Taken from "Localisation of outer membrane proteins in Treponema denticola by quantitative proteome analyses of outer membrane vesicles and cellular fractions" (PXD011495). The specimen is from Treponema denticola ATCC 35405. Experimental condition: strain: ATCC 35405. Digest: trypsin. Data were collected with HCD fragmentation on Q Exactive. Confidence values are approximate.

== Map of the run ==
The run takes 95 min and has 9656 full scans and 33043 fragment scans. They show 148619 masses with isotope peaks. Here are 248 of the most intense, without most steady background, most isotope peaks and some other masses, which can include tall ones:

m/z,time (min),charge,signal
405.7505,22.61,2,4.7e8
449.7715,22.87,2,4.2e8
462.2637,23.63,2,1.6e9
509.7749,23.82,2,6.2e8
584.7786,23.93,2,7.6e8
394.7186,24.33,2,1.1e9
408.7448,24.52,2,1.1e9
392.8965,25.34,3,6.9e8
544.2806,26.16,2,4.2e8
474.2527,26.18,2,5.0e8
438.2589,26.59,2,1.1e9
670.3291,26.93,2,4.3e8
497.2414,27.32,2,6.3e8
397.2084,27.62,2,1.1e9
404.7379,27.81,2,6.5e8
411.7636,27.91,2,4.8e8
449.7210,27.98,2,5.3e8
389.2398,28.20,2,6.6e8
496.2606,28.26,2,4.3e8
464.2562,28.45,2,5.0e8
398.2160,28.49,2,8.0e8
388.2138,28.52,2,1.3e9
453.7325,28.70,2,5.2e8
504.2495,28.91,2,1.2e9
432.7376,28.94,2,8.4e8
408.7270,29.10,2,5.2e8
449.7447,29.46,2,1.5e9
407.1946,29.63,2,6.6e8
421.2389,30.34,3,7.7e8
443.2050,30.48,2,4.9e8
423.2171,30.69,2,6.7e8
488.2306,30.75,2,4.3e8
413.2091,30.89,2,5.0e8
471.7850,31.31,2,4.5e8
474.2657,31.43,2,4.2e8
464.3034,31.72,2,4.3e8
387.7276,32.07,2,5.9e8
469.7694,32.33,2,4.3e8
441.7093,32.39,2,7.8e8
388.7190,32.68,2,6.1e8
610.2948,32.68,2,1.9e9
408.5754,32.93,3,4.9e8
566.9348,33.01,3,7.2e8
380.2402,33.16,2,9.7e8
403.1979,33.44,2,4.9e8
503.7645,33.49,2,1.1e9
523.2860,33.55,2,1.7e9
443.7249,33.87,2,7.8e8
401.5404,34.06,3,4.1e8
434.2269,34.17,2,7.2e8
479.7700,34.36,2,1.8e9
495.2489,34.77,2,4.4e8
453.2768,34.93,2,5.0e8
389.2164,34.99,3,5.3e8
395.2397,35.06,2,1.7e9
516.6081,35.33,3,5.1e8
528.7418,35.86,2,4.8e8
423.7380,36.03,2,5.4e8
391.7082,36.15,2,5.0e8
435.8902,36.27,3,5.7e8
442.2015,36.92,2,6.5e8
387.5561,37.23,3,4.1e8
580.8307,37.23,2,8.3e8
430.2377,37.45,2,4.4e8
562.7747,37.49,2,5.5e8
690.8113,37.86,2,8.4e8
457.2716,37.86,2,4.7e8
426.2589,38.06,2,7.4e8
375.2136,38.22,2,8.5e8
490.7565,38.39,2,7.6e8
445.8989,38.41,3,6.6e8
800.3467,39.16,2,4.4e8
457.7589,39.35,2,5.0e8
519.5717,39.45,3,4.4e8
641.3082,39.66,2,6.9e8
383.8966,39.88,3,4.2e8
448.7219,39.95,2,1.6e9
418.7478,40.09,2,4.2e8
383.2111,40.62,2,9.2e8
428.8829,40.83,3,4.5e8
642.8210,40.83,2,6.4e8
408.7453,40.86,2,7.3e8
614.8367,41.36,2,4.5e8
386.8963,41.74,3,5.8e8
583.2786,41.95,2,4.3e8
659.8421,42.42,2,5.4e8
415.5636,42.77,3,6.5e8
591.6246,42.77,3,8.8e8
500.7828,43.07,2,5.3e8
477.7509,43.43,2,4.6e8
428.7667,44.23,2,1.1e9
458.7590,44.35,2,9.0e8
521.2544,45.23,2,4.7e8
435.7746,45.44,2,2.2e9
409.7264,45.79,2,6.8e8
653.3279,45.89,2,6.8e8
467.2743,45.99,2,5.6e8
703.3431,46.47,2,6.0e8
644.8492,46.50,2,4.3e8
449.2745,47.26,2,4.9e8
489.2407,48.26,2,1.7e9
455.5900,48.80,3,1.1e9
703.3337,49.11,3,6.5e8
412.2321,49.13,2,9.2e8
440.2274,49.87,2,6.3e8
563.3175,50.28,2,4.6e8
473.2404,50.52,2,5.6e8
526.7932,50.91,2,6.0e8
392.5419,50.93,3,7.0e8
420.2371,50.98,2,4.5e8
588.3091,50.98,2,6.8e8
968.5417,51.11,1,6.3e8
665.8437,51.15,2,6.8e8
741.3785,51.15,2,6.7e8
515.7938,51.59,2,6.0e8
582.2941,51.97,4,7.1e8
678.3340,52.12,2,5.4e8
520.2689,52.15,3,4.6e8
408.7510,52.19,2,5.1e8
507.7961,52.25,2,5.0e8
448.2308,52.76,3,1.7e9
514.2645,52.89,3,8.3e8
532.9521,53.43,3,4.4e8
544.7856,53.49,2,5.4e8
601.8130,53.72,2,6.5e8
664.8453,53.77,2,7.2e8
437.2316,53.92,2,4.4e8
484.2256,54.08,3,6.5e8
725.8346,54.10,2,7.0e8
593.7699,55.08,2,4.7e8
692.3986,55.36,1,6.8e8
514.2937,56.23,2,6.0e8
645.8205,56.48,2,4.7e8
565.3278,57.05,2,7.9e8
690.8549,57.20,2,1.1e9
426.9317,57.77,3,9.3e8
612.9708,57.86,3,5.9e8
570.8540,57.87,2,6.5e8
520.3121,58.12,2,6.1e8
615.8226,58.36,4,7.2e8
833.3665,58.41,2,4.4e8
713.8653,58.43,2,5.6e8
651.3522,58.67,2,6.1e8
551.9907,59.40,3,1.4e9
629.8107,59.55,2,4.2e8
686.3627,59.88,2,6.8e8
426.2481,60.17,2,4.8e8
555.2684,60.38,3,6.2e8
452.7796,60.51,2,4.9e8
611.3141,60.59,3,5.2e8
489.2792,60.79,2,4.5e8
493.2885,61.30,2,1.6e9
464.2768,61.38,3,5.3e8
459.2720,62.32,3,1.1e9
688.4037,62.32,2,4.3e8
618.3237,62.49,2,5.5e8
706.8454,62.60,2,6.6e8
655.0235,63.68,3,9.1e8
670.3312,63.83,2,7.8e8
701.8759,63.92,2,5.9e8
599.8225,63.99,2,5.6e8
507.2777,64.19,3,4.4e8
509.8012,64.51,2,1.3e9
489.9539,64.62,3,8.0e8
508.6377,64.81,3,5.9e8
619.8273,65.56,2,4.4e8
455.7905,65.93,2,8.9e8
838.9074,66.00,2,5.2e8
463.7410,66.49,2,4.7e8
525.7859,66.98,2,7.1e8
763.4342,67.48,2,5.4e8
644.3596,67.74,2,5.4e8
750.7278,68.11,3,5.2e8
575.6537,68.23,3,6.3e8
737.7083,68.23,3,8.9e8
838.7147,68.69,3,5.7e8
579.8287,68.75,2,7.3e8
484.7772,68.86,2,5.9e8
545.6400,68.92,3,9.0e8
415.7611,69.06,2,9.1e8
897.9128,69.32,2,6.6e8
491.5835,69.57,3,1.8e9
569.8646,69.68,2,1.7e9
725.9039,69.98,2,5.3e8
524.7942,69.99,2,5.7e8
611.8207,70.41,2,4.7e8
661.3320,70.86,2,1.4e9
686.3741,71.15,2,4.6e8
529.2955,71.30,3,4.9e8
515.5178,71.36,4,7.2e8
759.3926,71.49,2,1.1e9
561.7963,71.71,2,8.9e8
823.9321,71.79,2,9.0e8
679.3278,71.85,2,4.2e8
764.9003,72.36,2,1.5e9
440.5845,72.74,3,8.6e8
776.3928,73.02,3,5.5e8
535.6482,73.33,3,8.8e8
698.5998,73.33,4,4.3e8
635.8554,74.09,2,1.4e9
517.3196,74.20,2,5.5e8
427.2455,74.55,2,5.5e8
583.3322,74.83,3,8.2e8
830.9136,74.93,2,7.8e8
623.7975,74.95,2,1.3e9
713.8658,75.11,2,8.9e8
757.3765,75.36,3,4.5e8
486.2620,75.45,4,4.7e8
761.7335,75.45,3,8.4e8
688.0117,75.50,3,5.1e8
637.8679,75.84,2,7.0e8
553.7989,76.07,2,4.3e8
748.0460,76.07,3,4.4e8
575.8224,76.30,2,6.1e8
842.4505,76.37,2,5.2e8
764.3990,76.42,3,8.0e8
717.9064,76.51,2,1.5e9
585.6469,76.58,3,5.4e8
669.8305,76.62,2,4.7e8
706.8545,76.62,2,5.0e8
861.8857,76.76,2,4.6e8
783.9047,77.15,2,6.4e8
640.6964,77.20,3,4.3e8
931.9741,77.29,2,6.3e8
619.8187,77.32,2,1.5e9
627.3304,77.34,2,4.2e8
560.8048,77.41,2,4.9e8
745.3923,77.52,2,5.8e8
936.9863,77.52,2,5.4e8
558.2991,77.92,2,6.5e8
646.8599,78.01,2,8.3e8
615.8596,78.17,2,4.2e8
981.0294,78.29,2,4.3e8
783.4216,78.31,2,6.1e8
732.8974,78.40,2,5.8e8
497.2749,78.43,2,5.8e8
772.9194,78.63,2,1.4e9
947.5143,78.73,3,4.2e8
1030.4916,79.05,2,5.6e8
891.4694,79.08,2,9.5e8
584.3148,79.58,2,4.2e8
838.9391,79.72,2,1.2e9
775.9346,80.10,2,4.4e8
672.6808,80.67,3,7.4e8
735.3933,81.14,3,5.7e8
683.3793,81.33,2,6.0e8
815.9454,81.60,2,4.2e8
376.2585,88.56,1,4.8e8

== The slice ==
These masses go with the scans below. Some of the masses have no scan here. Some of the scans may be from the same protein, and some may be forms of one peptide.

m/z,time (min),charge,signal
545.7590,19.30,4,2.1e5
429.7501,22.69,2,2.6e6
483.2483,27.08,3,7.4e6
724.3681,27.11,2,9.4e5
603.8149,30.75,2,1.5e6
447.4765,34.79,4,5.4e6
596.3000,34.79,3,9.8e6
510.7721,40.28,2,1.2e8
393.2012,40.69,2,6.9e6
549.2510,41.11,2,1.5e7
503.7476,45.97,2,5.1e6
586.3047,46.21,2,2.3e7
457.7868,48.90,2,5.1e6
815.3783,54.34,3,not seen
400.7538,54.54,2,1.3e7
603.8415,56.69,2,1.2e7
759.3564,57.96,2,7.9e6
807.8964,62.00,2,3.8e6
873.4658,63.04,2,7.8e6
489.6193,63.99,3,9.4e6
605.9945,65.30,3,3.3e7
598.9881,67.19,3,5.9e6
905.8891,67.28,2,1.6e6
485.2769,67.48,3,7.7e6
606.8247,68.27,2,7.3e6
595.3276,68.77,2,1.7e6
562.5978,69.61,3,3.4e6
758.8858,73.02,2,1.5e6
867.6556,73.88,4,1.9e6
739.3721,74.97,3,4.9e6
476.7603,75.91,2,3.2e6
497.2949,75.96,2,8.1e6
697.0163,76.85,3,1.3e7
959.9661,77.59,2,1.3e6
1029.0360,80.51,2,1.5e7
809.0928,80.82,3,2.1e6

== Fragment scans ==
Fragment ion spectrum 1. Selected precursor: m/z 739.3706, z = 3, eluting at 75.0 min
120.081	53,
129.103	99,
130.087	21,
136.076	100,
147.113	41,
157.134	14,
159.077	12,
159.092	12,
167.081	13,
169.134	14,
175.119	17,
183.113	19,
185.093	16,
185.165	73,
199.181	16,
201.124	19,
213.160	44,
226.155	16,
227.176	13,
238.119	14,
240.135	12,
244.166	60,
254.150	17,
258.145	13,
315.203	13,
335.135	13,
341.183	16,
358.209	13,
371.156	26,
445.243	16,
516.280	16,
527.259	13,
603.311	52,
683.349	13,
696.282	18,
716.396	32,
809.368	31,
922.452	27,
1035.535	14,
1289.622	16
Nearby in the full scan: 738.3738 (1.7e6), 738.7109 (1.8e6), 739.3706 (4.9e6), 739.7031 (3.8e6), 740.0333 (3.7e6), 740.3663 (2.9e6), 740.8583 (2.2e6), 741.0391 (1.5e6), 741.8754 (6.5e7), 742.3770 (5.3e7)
Assigned peaks: 136.076 Imm-Y | 129.103 y1-H2O | 244.166 y2 | 603.311 y6 | 147.113 y1 | 716.396 y7 | 809.368 b7 | 922.452 b8 | 130.087 y1-NH3 | 201.124 int(IS) | 183.113 int(IS-H2O) | 696.282 b6 | 199.181 int(IL-CO) | 516.280 y5 | 445.243 y4 | 226.155 y2-H2O | 341.183 y3-NH3 | 1035.535 b9 | 358.209 y3 | 335.135 int(NGY) | 227.176 int(IL) | 159.077 int(SA)
Candidate: SSDDKYILLMNGYISASNPK
Assignment confidence: 99%
From: NAD glycohydrolase translocation F5/8 type C domain-containing protein (TDE_1705, Q73M06)

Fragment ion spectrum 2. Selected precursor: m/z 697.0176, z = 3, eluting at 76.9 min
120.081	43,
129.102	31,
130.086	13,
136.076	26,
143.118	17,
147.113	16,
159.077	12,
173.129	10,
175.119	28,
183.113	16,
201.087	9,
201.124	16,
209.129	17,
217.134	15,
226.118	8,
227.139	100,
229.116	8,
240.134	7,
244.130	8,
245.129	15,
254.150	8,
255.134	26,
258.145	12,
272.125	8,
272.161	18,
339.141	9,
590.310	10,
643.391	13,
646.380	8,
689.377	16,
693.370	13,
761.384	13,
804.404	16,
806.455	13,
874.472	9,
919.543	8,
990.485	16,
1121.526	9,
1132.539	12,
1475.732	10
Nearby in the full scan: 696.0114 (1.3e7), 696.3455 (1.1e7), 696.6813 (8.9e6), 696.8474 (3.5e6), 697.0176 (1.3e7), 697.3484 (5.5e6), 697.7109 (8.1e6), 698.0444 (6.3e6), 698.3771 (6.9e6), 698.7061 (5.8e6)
Assigned peaks: 120.081 Imm-F | 175.119 y1 | 136.076 Imm-Y | 272.161 b3 | 201.124 b2 | 183.113 b2-H2O | 1132.539 y9 | 1475.732 y12 | 173.129 a2 | 254.150 b3-H2O | 272.125 int(AAE) | 240.134 int(AAP)
Candidate: ISAAEAAPFVEELYNTAHR
Assignment confidence: 90%
From: Peptidase, U32 family (TDE_2262, Q73KF6)

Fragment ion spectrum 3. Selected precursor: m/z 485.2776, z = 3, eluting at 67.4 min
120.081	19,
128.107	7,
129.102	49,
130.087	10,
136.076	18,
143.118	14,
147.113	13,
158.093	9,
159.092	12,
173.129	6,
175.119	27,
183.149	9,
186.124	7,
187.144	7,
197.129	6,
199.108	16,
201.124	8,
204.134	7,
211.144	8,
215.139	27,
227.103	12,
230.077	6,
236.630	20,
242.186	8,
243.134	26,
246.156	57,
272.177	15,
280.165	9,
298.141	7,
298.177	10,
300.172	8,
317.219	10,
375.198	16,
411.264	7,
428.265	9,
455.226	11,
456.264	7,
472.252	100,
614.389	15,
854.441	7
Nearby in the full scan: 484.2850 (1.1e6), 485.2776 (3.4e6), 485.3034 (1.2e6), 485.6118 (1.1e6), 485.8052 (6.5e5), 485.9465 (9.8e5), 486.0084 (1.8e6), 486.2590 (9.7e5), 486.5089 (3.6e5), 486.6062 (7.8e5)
Assigned peaks: 472.252 y4 | 246.156 y2 | 175.119 y1 | 236.630 y4++ | 199.108 int(PE-CO) | 375.198 y3 | 272.177 int(WI-CO) | 159.092 Imm-W | 227.103 int(PE) | 455.226 y4-NH3 | 158.093 y1-NH3 | 428.265 b3 | 242.186 b2 | 300.172 int(WI) | 298.141 int(PEA) | 230.077 int(DN) | 197.129 int(VP)
Candidate: IKWILDNVPEAR
Assignment confidence: 98%
From: Glycerol kinase (glpK, Q73LE9)

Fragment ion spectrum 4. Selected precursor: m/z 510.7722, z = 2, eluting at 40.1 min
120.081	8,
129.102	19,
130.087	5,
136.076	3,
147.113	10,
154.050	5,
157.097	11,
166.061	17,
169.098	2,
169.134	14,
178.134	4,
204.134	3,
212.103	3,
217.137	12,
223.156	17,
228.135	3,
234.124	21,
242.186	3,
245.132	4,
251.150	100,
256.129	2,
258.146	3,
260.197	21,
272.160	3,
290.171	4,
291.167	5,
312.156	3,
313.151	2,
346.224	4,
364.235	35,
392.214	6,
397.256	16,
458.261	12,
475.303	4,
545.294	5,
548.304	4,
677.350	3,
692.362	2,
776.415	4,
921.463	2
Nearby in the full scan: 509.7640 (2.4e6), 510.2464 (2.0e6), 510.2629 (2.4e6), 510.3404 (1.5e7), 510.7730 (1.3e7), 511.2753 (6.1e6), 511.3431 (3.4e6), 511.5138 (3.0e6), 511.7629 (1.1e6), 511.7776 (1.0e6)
Assigned peaks: 129.102 y1-H2O | 217.137 a2 | 147.113 y1 | 392.214 y4 | 291.167 y3 | 130.087 y1-NH3 | 245.132 b2 | 776.415 y8 | 548.304 y6 | 677.350 y7 | 204.134 y2
Candidate: IMVEGVTSGK
Assignment confidence: 90%
From: NAD glycohydrolase translocation F5/8 type C domain-containing protein (TDE_1705, Q73M06)

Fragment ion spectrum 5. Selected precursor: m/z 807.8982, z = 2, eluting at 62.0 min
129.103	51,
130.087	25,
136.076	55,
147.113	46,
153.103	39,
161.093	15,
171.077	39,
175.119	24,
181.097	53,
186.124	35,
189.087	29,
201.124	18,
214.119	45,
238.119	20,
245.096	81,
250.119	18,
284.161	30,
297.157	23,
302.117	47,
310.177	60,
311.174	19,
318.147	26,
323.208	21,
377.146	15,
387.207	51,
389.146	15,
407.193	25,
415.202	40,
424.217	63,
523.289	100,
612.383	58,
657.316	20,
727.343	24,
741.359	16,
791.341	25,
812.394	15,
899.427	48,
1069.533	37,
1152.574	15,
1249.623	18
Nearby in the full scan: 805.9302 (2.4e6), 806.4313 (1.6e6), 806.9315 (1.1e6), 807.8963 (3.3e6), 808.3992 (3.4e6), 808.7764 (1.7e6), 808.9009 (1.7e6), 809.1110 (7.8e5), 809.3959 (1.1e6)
Assigned peaks: -
Candidate: unknown

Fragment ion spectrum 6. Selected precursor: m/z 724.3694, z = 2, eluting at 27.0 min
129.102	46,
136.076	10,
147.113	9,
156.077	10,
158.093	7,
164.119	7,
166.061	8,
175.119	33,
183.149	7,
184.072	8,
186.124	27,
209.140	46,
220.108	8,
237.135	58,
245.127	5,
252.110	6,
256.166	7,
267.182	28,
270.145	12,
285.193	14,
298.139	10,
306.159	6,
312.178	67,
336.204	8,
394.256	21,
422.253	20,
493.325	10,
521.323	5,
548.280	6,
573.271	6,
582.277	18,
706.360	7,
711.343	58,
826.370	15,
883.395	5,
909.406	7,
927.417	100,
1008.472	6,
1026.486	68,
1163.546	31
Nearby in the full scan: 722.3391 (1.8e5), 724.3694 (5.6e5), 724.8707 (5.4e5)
Assigned peaks: 927.417 y8 | 1026.486 y9 | 237.135 int(VH) | 711.343 y6 | 209.140 int(VH-CO) | 175.119 y1 | 1163.546 y10 | 267.182 b3-H2O | 186.124 b2 | 394.256 a4 | 422.253 b4 | 582.277 y10++ | 826.370 y7 | 285.193 b3 | 493.325 a5 | 136.076 Imm-Y | 336.204 int(VHV) | 909.406 y8-H2O | 158.093 y1-NH3 | 573.271 y10-H2O++ | 1008.472 y9-H2O | 548.280 y5 | 521.323 b5 | 245.127 y2-NH3
Candidate: GKVHVTDYTNASR
Assignment confidence: 99%
From: Glycerol kinase (glpK, Q73LE9)

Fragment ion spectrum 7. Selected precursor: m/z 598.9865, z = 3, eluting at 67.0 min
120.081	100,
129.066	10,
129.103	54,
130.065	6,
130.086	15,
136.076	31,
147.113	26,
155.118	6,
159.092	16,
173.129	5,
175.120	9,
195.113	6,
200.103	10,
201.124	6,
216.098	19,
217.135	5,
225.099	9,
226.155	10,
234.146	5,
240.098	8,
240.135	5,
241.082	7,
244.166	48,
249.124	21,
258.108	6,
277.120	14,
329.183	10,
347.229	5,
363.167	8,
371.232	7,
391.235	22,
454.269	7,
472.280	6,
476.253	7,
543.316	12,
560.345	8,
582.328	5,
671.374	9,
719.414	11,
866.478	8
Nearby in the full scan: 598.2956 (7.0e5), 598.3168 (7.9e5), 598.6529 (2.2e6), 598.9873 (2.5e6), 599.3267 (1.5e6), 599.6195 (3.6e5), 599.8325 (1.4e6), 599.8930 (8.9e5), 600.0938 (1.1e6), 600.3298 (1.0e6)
Assigned peaks: 120.081 Imm-F | 129.103 y1-H2O | 244.166 y2 | 147.113 y1 | 391.235 y3 | 249.124 int(EF-CO) | 216.098 int(SQ) | 130.086 y1-NH3 | 277.120 int(EF) | 543.316 b5 | 719.414 y6 | 329.183 int(SQI) | 200.103 int(AQ) | 226.155 y2-H2O | 671.374 b6 | 866.478 y7 | 240.098 int(QE-H2O) | 363.167 int(FSQ) | 476.253 int(FSQI) | 371.232 b3 | 454.269 b4-H2O | 472.280 b4 | 258.108 int(QE)
Candidate: KIETAQQEFSQIFPK isolated at M+1
Assignment confidence: 98%
From: Glycerol kinase (glpK, Q73LE9)

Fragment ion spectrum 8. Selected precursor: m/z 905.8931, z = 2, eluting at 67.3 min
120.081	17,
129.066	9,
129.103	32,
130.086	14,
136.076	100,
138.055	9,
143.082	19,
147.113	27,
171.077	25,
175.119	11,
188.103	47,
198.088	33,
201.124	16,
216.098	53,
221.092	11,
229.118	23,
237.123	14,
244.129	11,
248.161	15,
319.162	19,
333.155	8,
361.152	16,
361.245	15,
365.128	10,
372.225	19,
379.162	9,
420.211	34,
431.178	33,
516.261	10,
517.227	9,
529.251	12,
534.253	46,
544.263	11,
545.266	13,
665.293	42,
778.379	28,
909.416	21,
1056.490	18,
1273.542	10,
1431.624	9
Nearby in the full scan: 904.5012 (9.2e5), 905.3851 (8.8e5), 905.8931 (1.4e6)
Assigned peaks: 136.076 Imm-Y | 216.098 b2 | 188.103 a2 | 534.253 y5 | 665.293 y6 | 420.211 y4 | 198.088 b2-H2O | 129.103 y1-H2O | 778.379 y7 | 147.113 y1 | 909.416 y8 | 319.162 y3 | 1056.490 y9 | 120.081 Imm-F | 361.152 b3-H2O | 130.086 y1-NH3 | 244.129 y2-H2O | 221.092 int(YG) | 365.128 int(GC(+57.02)F) | 1273.542 y11 | 379.162 b3 | 517.227 y5-NH3
Candidate: NTYGTGC(+57.02)FMLMNTGDK isolated at M+1
Assignment confidence: 90%
From: Glycerol kinase (glpK, Q73LE9)

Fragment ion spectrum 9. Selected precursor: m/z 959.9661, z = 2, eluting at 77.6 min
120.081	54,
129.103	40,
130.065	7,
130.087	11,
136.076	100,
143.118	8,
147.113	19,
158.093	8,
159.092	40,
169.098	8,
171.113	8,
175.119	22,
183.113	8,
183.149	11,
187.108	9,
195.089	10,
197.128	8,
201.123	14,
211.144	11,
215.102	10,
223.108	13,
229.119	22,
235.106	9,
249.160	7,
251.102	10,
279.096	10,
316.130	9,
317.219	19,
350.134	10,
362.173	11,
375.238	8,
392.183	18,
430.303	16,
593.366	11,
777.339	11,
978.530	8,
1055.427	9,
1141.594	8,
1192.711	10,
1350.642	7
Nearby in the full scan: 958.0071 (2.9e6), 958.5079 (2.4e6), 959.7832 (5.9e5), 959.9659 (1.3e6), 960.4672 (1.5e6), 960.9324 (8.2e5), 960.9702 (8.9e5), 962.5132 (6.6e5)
Assigned peaks: 136.076 Imm-Y | 159.092 Imm-W | 129.103 y1-H2O | 229.119 b2 | 147.113 y1 | 317.219 y3 | 392.183 b3 | 430.303 y4 | 201.123 a2 | 130.087 y1-NH3 | 593.366 y5 | 251.102 int(DY-CO) | 279.096 int(DY) | 350.134 int(DYA) | 316.130 int(WE) | 235.106 int(YA) | 978.530 y10 | 171.113 int(IG) | 1141.594 y11 | 143.118 int(IG-CO)
Candidate: LDYAWEYGADAAYIGLK
Assignment confidence: 99%
From: Peptidase, U32 family (TDE_2262, Q73KF6)

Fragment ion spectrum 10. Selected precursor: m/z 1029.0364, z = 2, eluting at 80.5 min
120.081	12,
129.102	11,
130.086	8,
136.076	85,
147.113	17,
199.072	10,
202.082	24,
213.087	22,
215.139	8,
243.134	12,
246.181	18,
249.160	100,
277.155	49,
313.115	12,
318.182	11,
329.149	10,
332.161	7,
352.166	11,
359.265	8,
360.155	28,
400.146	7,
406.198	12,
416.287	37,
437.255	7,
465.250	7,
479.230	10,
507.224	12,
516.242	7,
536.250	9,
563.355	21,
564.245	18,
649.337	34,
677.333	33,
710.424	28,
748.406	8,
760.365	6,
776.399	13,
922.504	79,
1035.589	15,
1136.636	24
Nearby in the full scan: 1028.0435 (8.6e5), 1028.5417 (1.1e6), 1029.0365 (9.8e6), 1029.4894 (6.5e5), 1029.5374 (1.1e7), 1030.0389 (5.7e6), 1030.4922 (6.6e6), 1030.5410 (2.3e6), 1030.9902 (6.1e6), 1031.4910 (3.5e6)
Assigned peaks: 249.160 a2 | 136.076 Imm-Y | 922.504 y8 | 277.155 b2 | 416.287 y4 | 677.333 int(PDFFGL) | 360.155 int(PDF) | 710.424 y6 | 1136.636 y10 | 202.082 int(SN) | 213.087 int(PD) | 563.355 y5 | 564.245 int(PDFFG) | 246.181 y2 | 147.113 y1 | 1035.589 y9 | 243.134 int(LE) | 406.198 b3 | 120.081 Imm-F | 507.224 int(PDFF) | 352.166 int(FFG) | 129.102 y1-H2O | 318.182 int(FGL) | 215.139 int(IT) | 130.086 y1-NH3 | 359.265 y3 | 465.250 int(FFGL)
Candidate: YLESNSNITLPDFFGLVK
Assignment confidence: 99%
From: Membrane protein, putative (TDE_1921, Q73LE4)

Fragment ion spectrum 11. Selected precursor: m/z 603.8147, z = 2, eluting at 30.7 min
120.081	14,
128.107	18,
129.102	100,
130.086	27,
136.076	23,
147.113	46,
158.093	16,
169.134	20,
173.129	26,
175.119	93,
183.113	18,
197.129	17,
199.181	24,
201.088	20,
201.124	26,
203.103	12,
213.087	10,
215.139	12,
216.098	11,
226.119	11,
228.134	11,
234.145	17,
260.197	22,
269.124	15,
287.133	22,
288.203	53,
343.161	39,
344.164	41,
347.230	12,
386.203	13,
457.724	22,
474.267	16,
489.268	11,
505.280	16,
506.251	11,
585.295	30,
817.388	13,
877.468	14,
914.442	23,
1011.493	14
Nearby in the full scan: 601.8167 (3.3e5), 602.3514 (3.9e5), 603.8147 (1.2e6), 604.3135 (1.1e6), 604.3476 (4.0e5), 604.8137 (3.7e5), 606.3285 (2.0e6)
Assigned peaks: 129.102 y1-H2O | 147.113 y1 | 130.086 y1-NH3 | 173.129 a2 | 201.124 b2 | 183.113 b2-H2O | 234.145 y2 | 877.468 y8 | 347.230 y3
Candidate: VTESQDTVLSK
Assignment confidence: 90%
From: Permease domain protein (TDE_1515, Q73MJ3)
Another precursor seems to contribute: VPPPPC(+57.02)APSTGK, charge 2, m/z 604.31; its peaks: 197.129 b2 | 489.268 y5 | 817.388 y8 | 914.442 y9 | 1011.493 y10

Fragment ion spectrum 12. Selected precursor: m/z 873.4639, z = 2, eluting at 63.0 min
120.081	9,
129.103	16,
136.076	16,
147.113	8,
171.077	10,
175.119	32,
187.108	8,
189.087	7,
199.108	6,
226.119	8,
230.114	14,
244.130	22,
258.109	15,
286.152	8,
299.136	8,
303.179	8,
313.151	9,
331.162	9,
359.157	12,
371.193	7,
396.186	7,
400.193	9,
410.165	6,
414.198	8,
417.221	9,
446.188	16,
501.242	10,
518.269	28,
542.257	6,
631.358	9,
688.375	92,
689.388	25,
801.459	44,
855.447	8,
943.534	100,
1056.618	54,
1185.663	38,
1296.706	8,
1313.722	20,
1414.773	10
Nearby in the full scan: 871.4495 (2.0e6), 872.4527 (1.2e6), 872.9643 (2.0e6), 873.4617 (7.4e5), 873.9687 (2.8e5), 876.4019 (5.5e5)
Assigned peaks: 943.534 y9 | 688.375 y6 | 1056.618 y10 | 801.459 y7 | 1185.663 y11 | 175.119 y1 | 518.269 y4 | 244.130 b3 | 1313.722 y12 | 446.188 int(STQE) | 258.109 int(QE) | 230.114 int(TQ) | 359.157 int(TQE) | 171.077 int(ST-H2O) | 1414.773 y13 | 501.242 y4-NH3 | 417.221 y3 | 331.162 b4 | 400.193 y3-NH3 | 313.151 b4-H2O | 631.358 y5 | 1296.706 y12-NH3 | 414.198 b5-H2O | 303.179 y2 | 226.119 b3-H2O | 286.152 y2-NH3 | 187.108 int(VS) | 371.193 int(QEI) | 189.087 int(ST) | 542.257 b6-H2O
Candidate: SGVSTQEIAAIGITNQR isolated at M+1
Assignment confidence: 99%
From: Glycerol kinase (glpK, Q73LE9)

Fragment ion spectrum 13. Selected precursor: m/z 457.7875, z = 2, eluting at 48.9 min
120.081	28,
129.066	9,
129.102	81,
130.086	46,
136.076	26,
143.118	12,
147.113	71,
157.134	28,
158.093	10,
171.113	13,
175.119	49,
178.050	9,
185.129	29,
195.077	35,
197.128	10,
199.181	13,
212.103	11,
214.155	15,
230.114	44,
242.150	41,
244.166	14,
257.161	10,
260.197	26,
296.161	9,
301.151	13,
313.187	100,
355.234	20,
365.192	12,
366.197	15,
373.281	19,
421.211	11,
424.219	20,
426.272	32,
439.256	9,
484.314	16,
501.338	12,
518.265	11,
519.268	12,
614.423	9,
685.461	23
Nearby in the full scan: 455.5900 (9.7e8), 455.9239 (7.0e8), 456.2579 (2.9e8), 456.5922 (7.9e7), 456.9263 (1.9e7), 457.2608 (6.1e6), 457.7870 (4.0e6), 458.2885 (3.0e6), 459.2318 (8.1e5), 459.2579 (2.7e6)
Assigned peaks: 313.187 int(QAI) | 129.102 y1-H2O | 147.113 y1 | 130.086 y1-NH3 | 230.114 b2 | 426.272 int(AIQL) | 260.197 y2 | 685.461 y6 | 355.234 int(IQL) | 373.281 y3 | 484.314 y4-NH3 | 301.151 b3 | 501.338 y4 | 212.103 b2-H2O | 614.423 y5
Candidate: TQAIQLIK
Assignment confidence: 99%
From: Diadenylate cyclase (dacA, Q73LF5)

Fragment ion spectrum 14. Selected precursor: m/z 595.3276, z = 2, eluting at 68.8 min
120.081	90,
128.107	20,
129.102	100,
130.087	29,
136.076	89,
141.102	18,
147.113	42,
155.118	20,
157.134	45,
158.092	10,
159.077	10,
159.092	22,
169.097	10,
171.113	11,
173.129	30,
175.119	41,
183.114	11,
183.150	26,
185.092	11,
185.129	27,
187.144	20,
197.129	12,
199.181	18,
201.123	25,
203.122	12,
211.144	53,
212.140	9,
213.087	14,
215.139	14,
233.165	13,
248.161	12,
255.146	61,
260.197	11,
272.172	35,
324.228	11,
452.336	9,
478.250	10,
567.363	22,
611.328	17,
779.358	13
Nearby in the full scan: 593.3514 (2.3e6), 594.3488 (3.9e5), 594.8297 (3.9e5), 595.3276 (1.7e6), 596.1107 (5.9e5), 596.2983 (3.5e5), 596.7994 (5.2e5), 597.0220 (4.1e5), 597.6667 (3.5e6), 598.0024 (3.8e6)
Assigned peaks: 129.102 y1-H2O | 157.134 a2 | 147.113 y1 | 130.087 y1-NH3 | 185.129 b2 | 159.092 Imm-W | 779.358 y6 | 248.161 y2 | 478.250 y4
Candidate: AIILWDTETK
Assignment confidence: 85%
Runners-up: anything else, 15%
From: Methyltransferase domain-containing protein (TDE_2634, Q73JE1)

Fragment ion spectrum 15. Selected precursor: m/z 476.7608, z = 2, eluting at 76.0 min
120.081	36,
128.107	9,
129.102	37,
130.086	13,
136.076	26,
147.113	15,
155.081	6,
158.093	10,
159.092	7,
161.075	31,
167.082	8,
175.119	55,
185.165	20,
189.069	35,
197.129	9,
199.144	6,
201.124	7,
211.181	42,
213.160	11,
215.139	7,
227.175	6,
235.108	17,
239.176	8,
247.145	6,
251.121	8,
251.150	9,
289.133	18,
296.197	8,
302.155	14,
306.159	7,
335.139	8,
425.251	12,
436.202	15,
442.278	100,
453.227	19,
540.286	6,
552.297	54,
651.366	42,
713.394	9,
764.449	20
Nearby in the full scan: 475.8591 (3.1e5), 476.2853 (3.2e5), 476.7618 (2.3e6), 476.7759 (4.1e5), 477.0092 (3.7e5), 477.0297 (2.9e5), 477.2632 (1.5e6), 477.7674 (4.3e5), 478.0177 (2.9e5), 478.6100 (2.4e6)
Assigned peaks: 175.119 y1 | 552.297 y4 | 651.366 y5 | 120.081 Imm-F | 189.069 b2 | 161.075 a2 | 185.165 int(LV-CO) | 764.449 y6 | 453.227 y3 | 289.133 y2-NH3 | 436.202 y3-NH3 | 302.155 b3 | 213.160 int(LV) | 158.093 y1-NH3 | 306.159 y2 | 247.145 int(VF) | 199.144 int(VV)
Candidate: GMLVVFMR
Assignment confidence: 99%
From: Diadenylate cyclase (dacA, Q73LF5)

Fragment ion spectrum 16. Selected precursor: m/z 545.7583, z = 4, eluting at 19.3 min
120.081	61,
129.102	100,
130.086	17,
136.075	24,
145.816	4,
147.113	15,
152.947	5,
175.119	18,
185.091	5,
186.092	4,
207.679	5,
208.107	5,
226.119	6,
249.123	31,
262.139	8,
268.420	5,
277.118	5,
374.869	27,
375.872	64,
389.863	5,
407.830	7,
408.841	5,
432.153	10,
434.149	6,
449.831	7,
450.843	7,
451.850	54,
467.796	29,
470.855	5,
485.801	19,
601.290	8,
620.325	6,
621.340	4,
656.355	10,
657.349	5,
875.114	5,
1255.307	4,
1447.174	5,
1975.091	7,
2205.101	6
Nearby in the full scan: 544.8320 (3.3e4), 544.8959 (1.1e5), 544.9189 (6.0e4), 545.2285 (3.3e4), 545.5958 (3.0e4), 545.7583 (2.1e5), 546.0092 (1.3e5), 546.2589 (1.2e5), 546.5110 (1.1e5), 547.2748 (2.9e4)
Assigned peaks: -
Candidate: unknown

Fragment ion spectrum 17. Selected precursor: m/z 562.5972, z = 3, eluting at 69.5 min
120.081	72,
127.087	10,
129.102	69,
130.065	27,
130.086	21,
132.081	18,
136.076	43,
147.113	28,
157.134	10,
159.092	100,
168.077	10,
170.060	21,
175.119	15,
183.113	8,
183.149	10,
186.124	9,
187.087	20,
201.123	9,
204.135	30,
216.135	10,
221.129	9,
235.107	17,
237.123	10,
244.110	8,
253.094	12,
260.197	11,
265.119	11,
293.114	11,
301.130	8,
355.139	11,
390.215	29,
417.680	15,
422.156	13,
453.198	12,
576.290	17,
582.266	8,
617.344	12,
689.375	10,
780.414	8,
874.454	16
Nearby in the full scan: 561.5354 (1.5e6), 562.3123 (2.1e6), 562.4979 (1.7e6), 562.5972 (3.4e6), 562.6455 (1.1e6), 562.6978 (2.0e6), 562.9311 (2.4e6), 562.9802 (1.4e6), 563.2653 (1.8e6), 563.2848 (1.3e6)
Assigned peaks: 159.092 Imm-W | 129.102 y1-H2O | 204.135 y2 | 390.215 y3 | 147.113 y1 | 130.086 y1-NH3 | 417.680 b7-H2O++ | 453.198 b8-H2O++ | 355.139 b3-NH3 | 168.077 b2-H2O | 186.124 y2-H2O | 582.266 b5-H2O
Candidate: QGWVEHDAMEIWGK
Assignment confidence: 60%
Runners-up: anything else, 40%
From: Glycerol kinase (glpK, Q73LE9), if the peptide is right

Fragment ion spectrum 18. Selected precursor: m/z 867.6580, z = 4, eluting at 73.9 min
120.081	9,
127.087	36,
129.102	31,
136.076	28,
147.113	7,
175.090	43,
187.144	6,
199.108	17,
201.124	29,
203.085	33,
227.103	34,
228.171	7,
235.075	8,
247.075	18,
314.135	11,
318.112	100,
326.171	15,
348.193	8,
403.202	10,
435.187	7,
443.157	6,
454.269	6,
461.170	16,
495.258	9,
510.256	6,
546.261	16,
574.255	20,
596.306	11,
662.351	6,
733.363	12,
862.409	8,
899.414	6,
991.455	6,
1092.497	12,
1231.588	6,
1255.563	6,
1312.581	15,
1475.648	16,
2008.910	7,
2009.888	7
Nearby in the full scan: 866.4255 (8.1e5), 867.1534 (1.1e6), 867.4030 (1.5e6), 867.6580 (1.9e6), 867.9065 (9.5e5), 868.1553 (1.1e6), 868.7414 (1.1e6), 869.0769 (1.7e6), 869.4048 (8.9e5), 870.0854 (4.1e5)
Assigned peaks: 318.112 b3 | 175.090 a2 | 227.103 int(PE) | 203.085 b2 | 129.102 y1-H2O | 136.076 Imm-Y | 574.255 int(PESM(+15.99)L) | 247.075 int(MD) | 199.108 int(PE-CO) | 461.170 int(PESM(+15.99)) | 1475.648 y13 | 1312.581 y12 | 326.171 int(DIP) | 733.363 y7 | 1092.497 y10 | 596.306 y6 | 314.135 int(PES) | 495.258 y5 | 120.081 Imm-F | 348.193 y4 | 235.075 int(SM(+15.99)) | 862.409 y8 | 2008.910 y18 | 228.171 int(VK) | 435.187 int(PSSY) | 147.113 y1 | 991.455 y9 | 1231.588 y22++ | 1255.563 y11 | 454.269 int(PEVK)
Candidate: AMDIPESM(+15.99)LPEVKPSSYVYGYTEEHTFGGSK isolated at M+2
Assignment confidence: 98%
From: Glycerol kinase (glpK, Q73LE9)

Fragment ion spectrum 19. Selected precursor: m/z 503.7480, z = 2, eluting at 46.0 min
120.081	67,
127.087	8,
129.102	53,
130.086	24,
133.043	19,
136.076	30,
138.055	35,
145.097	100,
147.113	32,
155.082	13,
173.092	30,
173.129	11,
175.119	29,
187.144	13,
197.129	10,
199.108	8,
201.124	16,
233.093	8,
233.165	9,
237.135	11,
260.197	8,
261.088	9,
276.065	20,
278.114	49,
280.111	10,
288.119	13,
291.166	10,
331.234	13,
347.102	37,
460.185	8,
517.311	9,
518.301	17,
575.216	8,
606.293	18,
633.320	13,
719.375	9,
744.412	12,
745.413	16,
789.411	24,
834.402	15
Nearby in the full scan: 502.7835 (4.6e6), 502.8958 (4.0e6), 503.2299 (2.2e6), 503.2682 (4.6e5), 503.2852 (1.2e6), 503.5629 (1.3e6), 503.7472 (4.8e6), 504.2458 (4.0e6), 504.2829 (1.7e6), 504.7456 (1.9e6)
Assigned peaks: 145.097 a2 | 129.102 y1-H2O | 347.102 int(C(+57.02)DA) | 147.113 y1 | 173.092 b2 | 130.086 y1-NH3 | 133.043 Imm-C(cam) | 606.293 y5 | 834.402 y7 | 288.119 b3 | 155.082 b2-H2O | 331.234 y3 | 719.375 y6 | 260.197 y2 | 460.185 int(ADIC(+57.02))
Candidate: TADIC(+57.02)DALK
Assignment confidence: 99%
From: Glycerol kinase (glpK, Q73LE9)

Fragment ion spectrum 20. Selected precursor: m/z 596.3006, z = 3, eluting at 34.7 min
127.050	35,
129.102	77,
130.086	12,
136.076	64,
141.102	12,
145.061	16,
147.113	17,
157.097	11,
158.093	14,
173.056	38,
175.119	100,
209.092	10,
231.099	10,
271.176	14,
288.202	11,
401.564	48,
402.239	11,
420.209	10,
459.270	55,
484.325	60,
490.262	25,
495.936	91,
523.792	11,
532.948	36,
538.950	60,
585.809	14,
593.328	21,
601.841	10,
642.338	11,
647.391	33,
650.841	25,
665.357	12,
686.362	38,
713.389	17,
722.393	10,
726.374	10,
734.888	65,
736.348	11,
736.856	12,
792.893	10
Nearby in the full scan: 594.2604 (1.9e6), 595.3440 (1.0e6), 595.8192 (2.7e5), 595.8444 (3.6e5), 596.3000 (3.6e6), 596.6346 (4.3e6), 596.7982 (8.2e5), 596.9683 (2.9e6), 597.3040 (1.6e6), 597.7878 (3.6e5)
Assigned peaks: 175.119 y1 | 495.936 y12+++ | 734.888 y12-NH3++ | 136.076 Imm-Y | 484.325 y4 | 538.950 y13+++ | 459.270 y7++ | 686.362 y11-NH3++ | 173.056 b2 | 647.391 y5 | 650.841 y10-NH3++ | 593.328 y9-NH3++ | 145.061 a2 | 158.093 y1-NH3 | 271.176 y2-NH3 | 288.202 y2 | 523.792 y8++ | 601.841 y9++
Candidate: GDEPADRENRYPVLR
Assignment confidence: 99%
From: Membrane protein, putative (TDE_1921, Q73LE4)

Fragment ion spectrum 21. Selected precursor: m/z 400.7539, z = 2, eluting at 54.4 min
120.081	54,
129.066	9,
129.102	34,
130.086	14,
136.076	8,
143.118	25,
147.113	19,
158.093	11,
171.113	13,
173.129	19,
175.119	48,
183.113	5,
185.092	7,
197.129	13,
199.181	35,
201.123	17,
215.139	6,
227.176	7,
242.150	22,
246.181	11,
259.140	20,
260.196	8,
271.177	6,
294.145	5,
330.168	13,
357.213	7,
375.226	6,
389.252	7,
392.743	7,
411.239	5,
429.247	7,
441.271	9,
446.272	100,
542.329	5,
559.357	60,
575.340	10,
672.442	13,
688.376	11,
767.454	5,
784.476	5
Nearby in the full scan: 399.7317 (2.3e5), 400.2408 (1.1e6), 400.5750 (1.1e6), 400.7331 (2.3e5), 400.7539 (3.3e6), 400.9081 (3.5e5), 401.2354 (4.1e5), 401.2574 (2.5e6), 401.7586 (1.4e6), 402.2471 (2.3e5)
Assigned peaks: 446.272 y4 | 559.357 y5 | 175.119 y1 | 199.181 int(LL-CO) | 143.118 int(LG-CO) | 242.150 b3 | 259.140 y2-NH3 | 197.129 int(LT-H2O) | 171.113 int(LG) | 672.442 y6 | 158.093 y1-NH3 | 129.066 b2 | 429.247 y4-NH3 | 227.176 int(LL) | 389.252 y3 | 271.177 y5-H2O++ | 215.139 int(LT) | 542.329 y5-NH3
Candidate: GALLGLTR
Assignment confidence: 99%
From: Glycerol kinase (glpK, Q73LE9)

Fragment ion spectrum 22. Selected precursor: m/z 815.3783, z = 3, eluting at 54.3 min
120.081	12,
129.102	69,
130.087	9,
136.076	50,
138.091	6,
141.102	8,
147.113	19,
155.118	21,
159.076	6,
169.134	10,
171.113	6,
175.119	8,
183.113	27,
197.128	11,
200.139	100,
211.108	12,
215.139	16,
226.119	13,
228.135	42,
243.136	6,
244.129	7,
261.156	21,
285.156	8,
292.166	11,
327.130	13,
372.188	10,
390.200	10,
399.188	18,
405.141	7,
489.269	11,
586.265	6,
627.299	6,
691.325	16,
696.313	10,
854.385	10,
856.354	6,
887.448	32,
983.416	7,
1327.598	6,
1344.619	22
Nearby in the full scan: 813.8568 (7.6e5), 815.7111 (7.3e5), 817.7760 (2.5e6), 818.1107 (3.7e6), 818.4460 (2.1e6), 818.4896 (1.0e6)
Assigned peaks: -
Candidate: unknown

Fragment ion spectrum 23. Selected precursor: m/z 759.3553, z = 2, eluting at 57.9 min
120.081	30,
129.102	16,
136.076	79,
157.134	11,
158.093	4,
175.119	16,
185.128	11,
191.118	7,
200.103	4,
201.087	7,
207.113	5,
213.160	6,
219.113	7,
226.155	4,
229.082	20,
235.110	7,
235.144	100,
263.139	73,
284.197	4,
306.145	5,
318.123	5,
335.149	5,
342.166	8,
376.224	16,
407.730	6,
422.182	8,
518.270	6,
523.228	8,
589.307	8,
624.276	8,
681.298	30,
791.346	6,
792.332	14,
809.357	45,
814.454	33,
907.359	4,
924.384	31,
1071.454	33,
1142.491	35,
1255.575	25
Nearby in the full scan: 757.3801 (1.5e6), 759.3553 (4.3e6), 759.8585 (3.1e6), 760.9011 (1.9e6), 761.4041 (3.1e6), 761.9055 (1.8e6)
Assigned peaks: 235.144 a2 | 136.076 Imm-Y | 263.139 b2 | 809.357 y7 | 1142.491 y10 | 1071.454 y9 | 924.384 y8 | 120.081 Imm-F | 681.298 y6 | 1255.575 y11 | 175.119 y1 | 376.224 b3 | 792.332 y7-NH3 | 185.128 int(LA) | 157.134 int(LA-CO) | 523.228 y4 | 624.276 y5 | 422.182 y3 | 219.113 int(AF) | 191.118 int(AF-CO) | 213.160 int(VL) | 791.346 y7-H2O | 318.123 y2-NH3 | 335.149 y2 | 284.197 int(VLA) | 907.359 y8-NH3 | 158.093 y1-NH3
Candidate: YVLAFDQGTTSC(+57.02)R
Assignment confidence: 99%
From: Glycerol kinase (glpK, Q73LE9)

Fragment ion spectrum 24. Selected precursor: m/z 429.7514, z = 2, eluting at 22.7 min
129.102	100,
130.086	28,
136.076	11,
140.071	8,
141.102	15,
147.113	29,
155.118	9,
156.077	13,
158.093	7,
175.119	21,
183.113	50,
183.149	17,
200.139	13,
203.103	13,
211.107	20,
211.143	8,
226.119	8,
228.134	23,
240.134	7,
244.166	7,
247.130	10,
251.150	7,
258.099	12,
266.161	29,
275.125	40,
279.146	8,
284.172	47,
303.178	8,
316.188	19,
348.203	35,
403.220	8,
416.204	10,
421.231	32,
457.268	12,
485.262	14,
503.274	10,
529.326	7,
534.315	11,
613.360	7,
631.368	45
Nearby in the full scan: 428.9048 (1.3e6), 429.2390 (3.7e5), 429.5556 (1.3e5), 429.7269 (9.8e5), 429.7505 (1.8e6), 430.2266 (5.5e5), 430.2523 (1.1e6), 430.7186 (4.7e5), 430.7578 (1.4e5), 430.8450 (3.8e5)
Assigned peaks: 129.102 y1-H2O | 284.172 y2 | 631.368 y5 | 348.203 int(PLH) | 421.231 y3 | 266.161 y2-H2O | 147.113 y1 | 130.086 y1-NH3 | 228.134 b2 | 211.107 b2-NH3 | 316.188 y5++ | 485.262 int(PLHH) | 200.139 a2 | 534.315 y4 | 403.220 y3-H2O
Candidate: INPLHHK
Assignment confidence: 99%
From: L-2-amino-thiazoline-4-carboxylic acid hydrolase (TDE_1952, Q73LB3)

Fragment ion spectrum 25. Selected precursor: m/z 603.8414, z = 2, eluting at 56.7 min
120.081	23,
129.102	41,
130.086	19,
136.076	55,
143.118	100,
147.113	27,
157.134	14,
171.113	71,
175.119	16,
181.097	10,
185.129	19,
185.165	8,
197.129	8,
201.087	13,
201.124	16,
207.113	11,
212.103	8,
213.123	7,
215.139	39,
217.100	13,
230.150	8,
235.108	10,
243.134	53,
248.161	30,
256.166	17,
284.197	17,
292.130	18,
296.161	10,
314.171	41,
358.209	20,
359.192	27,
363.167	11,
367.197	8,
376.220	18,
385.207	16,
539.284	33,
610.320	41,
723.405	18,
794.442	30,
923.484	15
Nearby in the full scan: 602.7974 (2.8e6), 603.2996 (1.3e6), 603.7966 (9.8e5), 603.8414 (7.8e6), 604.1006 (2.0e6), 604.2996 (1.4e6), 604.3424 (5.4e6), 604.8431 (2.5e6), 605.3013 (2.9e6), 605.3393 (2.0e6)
Assigned peaks: 143.118 a2 | 171.113 b2 | 136.076 Imm-Y | 243.134 int(LE) | 314.171 int(LEA) | 610.320 y5 | 129.102 y1-H2O | 215.139 int(LE-CO) | 539.284 y4 | 248.161 y2 | 794.442 y7 | 359.192 y3-NH3 | 147.113 y1 | 358.209 y3-H2O | 130.086 y1-NH3 | 185.129 int(AI) | 376.220 y3 | 723.405 y6 | 292.130 int(YQ) | 284.197 b3 | 256.166 int(AIA) | 385.207 int(EAIA) | 923.484 y8 | 157.134 int(AI-CO) | 201.087 int(EA) | 363.167 int(AYQ) | 207.113 int(AY-CO) | 235.108 int(AY) | 296.161 int(LEA-H2O) | 230.150 y2-H2O
Candidate: AVLEAIAYQTK
Assignment confidence: 99%
From: Glycerol kinase (glpK, Q73LE9)

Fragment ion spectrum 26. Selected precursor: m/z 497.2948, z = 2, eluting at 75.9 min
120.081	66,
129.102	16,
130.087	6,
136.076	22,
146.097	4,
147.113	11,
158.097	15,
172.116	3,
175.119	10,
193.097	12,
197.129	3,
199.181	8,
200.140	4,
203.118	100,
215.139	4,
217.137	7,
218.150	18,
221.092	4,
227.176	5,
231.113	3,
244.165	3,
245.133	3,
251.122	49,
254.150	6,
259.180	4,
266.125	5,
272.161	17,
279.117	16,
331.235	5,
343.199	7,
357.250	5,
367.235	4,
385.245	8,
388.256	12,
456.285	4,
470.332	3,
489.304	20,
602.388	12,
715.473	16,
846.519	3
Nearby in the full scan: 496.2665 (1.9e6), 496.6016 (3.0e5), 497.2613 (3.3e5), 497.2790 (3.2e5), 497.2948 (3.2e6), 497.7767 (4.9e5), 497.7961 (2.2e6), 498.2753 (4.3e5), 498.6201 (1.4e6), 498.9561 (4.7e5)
Assigned peaks: 120.081 Imm-F | 251.122 a2 | 489.304 y5 | 218.150 y2 | 272.161 int(LTG) | 129.102 y1-H2O | 715.473 y7 | 279.117 b2 | 602.388 y6 | 388.256 y4 | 147.113 y1 | 385.245 int(LLTG) | 199.181 int(LL-CO) | 217.137 int(ML-CO) | 343.199 int(TGLA) | 130.087 y1-NH3 | 254.150 int(LTG-H2O) | 227.176 int(LL) | 331.235 y3 | 215.139 int(LT) | 200.140 y2-H2O | 846.519 y8 | 197.129 int(LT-H2O) | 245.133 int(ML)
Candidate: FMLLTGLAK
Assignment confidence: 99%
From: NAD glycohydrolase translocation F5/8 type C domain-containing protein (TDE_1705, Q73M06)

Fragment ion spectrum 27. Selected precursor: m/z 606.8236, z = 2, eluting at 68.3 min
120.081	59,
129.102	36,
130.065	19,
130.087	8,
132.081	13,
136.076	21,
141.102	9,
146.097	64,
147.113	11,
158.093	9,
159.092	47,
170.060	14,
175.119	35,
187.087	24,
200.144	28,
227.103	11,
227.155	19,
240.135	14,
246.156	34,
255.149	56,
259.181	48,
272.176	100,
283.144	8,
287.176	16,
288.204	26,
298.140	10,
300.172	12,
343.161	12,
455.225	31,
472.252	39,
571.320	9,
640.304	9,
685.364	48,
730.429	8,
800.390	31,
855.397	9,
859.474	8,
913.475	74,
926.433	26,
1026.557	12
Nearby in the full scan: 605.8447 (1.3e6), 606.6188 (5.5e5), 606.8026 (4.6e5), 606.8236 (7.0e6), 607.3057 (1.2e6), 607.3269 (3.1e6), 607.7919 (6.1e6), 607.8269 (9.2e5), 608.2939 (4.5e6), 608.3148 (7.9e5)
Compared with scan 3, the neutral mass is about 241.18 Da lighter. The peaks in common include scan 3's y1, y2 and y4.
Assigned peaks: 272.176 a2 | 913.475 y8 | 685.364 y6 | 159.092 Imm-W | 472.252 y4 | 175.119 y1 | 246.156 y2 | 455.225 y4-NH3 | 800.390 y7 | 1026.557 y9 | 343.161 int(LDN) | 300.172 b2 | 227.103 int(PE) | 298.140 int(PEA) | 571.320 y5 | 158.093 y1-NH3
Candidate: WILDNVPEAR
Assignment confidence: 99%
From: Glycerol kinase (glpK, Q73LE9)

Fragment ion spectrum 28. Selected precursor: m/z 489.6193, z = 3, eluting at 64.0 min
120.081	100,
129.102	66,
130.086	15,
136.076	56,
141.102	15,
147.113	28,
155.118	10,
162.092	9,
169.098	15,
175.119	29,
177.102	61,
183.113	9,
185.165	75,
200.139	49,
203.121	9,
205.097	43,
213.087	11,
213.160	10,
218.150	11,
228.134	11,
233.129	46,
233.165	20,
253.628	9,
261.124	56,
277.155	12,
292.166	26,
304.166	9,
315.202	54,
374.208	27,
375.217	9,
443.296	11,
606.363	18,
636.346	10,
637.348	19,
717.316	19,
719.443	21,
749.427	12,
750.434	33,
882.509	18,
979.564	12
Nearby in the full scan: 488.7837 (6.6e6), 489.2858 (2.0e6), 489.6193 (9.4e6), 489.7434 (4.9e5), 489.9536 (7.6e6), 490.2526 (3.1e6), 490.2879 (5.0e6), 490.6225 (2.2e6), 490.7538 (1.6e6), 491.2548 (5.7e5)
Assigned peaks: 120.081 Imm-F | 185.165 a2 | 129.102 y1-H2O | 136.076 Imm-Y | 315.202 y3 | 200.139 y2-H2O | 147.113 y1 | 374.208 int(PYI) | 719.443 y6 | 606.363 y5 | 882.509 y7 | 130.086 y1-NH3 | 979.564 y8 | 218.150 y2 | 443.296 y4 | 213.160 b2 | 304.166 int(VGF)
Candidate: LVGFAPYIYKPAK
Assignment confidence: 99%
From: Permease domain protein (TDE_1515, Q73MJ3)

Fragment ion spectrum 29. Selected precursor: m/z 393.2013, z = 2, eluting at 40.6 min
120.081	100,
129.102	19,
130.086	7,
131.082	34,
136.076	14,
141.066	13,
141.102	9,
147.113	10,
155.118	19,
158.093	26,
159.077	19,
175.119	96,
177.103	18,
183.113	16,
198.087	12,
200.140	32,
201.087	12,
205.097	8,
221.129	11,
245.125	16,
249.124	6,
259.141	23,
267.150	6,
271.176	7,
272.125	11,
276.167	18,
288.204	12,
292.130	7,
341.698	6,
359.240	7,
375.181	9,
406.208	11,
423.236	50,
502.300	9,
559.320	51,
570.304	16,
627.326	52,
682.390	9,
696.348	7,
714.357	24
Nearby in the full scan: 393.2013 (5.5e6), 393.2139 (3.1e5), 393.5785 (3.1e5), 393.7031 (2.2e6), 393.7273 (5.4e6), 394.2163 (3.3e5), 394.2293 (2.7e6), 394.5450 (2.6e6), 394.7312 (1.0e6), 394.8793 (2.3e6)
Assigned peaks: 120.081 Imm-F | 175.119 y1 | 627.326 y5 | 423.236 y3 | 131.082 a2 | 158.093 y1-NH3 | 714.357 y6 | 259.141 y2-NH3 | 159.077 b2 | 177.103 int(GF-CO) | 276.167 y2 | 570.304 y4 | 141.066 b2-H2O | 198.087 b3-H2O | 406.208 y3-NH3 | 221.129 int(FT-CO) | 205.097 int(GF) | 292.130 int(SGF) | 696.348 y6-H2O | 249.124 int(FT)
Candidate: ASGFFTR
Assignment confidence: 99%
From: NAD glycohydrolase translocation F5/8 type C domain-containing protein (TDE_1705, Q73M06)

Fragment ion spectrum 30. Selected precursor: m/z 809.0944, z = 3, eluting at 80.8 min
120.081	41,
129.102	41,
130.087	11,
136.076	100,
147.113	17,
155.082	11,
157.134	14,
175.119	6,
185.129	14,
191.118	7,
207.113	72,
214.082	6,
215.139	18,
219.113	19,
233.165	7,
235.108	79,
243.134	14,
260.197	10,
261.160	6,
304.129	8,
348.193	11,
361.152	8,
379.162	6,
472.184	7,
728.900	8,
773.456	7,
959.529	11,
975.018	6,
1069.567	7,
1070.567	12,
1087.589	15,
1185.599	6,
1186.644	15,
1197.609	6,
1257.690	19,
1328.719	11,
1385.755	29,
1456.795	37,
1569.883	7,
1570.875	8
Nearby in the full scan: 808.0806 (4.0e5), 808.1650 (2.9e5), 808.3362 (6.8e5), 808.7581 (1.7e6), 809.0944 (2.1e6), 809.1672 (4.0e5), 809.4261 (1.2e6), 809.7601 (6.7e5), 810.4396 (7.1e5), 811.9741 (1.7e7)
Assigned peaks: 136.076 Imm-Y | 235.108 b2 | 207.113 a2 | 120.081 Imm-F | 129.102 y1-H2O | 1456.795 y13 | 1385.755 y12 | 1257.690 y10 | 215.139 int(LE-CO) | 147.113 y1 | 1087.589 y8 | 243.134 int(LE) | 157.134 int(AL-CO) | 185.129 int(AL) | 1070.567 y8-NH3 | 348.193 b3 | 130.087 y1-NH3 | 1328.719 y11 | 959.529 y7 | 260.197 y2 | 728.900 y13++ | 1570.875 y14 M+1 | 233.165 int(FI-CO) | 1569.883 y14 | 773.456 y6 | 379.162 int(GSSF) | 261.160 int(FI)
Candidate: YALEGSSFIAGAAVQWLRDELK isolated at M+1
Assignment confidence: 99%
From: Glycerol kinase (glpK, Q73LE9)

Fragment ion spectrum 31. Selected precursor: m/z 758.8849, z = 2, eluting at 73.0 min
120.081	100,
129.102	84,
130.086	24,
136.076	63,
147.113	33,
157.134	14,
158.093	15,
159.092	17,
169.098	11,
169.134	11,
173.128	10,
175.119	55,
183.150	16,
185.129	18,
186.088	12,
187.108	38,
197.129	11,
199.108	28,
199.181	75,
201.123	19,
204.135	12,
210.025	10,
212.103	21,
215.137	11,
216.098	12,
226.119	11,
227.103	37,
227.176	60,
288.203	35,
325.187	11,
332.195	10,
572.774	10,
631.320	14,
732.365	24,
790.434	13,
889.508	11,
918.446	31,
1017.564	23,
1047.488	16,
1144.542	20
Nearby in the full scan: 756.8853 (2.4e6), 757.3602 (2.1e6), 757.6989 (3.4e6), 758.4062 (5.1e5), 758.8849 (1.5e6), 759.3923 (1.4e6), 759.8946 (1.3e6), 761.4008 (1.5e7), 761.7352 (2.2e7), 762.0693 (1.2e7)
Assigned peaks: -
Candidate: none found

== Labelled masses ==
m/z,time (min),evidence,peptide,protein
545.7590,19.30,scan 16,not assigned,-
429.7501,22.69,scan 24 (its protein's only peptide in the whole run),INPLHHK,L-2-amino-thiazoline-4-carboxylic acid hydrolase (Q73LB3) (rests on one peptide)
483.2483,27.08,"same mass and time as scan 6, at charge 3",GKVHVTDYTNASR,glpK
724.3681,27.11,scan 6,GKVHVTDYTNASR,glpK
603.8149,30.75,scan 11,VTESQDTVLSK,Permease domain protein (Q73MJ3)
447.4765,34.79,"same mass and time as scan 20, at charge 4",GDEPADRENRYPVLR,"Membrane protein, putative (Q73LE4)"
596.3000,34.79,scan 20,GDEPADRENRYPVLR,"Membrane protein, putative (Q73LE4)"
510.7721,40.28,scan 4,IMVEGVTSGK,NAD glycohydrolase translocation F5/8 type C domain-containing protein (Q73M06)
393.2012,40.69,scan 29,ASGFFTR,NAD glycohydrolase translocation F5/8 type C domain-containing protein (Q73M06)
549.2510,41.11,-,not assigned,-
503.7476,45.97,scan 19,TADIC(+57.02)DALK,glpK
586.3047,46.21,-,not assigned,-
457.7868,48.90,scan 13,TQAIQLIK,dacA
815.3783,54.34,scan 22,not assigned,-
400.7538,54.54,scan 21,GALLGLTR,glpK
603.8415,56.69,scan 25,AVLEAIAYQTK,glpK
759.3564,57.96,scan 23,YVLAFDQGTTSC(+57.02)R,glpK
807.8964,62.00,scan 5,not assigned,-
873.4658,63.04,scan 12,SGVSTQEIAAIGITNQR isolated at M+1,glpK
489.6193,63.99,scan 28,LVGFAPYIYKPAK,Permease domain protein (Q73MJ3)
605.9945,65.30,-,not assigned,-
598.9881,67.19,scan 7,KIETAQQEFSQIFPK isolated at M+1,glpK
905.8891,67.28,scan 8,NTYGTGC(+57.02)FMLMNTGDK isolated at M+1,glpK
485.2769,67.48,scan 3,IKWILDNVPEAR,glpK
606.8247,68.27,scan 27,WILDNVPEAR,glpK
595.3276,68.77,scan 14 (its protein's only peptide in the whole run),AIILWDTETK,Methyltransferase domain-containing protein (Q73JE1) (rests on one peptide)
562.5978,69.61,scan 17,QGWVEHDAMEIWGK (uncertain),"glpK, if the peptide is right"
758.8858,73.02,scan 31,not assigned,-
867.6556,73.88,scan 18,AMDIPESM(+15.99)LPEVKPSSYVYGYTEEHTFGGSK isolated at M+2,glpK
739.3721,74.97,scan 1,SSDDKYILLMNGYISASNPK,NAD glycohydrolase translocation F5/8 type C domain-containing protein (Q73M06)
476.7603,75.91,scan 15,GMLVVFMR,dacA
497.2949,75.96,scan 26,FMLLTGLAK,NAD glycohydrolase translocation F5/8 type C domain-containing protein (Q73M06)
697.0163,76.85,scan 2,ISAAEAAPFVEELYNTAHR,"Peptidase, U32 family (Q73KF6)"
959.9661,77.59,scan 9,LDYAWEYGADAAYIGLK,"Peptidase, U32 family (Q73KF6)"
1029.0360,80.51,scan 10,YLESNSNITLPDFFGLVK,"Membrane protein, putative (Q73LE4)"
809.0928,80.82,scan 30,YALEGSSFIAGAAVQWLRDELK isolated at M+1,glpK

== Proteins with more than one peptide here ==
- Scans 1, 4, 26 and 29: 4 peptides of NAD glycohydrolase translocation F5/8 type C domain-containing protein (TDE_1705, Q73M06). These scans cover residues 111-119, 143-149, 215-234 and 245-254 of its 312 residues.
- Scans 2 and 9: 2 peptides of Peptidase, U32 family (TDE_2262, Q73KF6). These scans cover residues 13-29 and 289-307 of its 414 residues.
- Scans 3, 6, 7, 8, 12, 18, 19, 21, 23, 25, 27 and 30: 12 peptides of Glycerol kinase (glpK, Q73LE9). These scans cover residues 4-16, 26-40, 66-82, 107-115, 140-151, 175-187, 205-235, 262-277, 299-320, 361-368 and 378-388 of its 496 residues. Scan 17 may belong here too.
- Scans 10 and 20: 2 peptides of Membrane protein, putative (TDE_1921, Q73LE4). These scans cover residues 28-42 and 93-110 of its 136 residues.
- Scans 11 and 28: 2 peptides of Permease domain protein (TDE_1515, Q73MJ3). These scans cover residues 84-96 and 235-245 of its 373 residues.
- Scans 13 and 15: 2 peptides of Diadenylate cyclase (dacA, Q73LF5). These scans cover residues 38-45 and 128-135 of its 274 residues.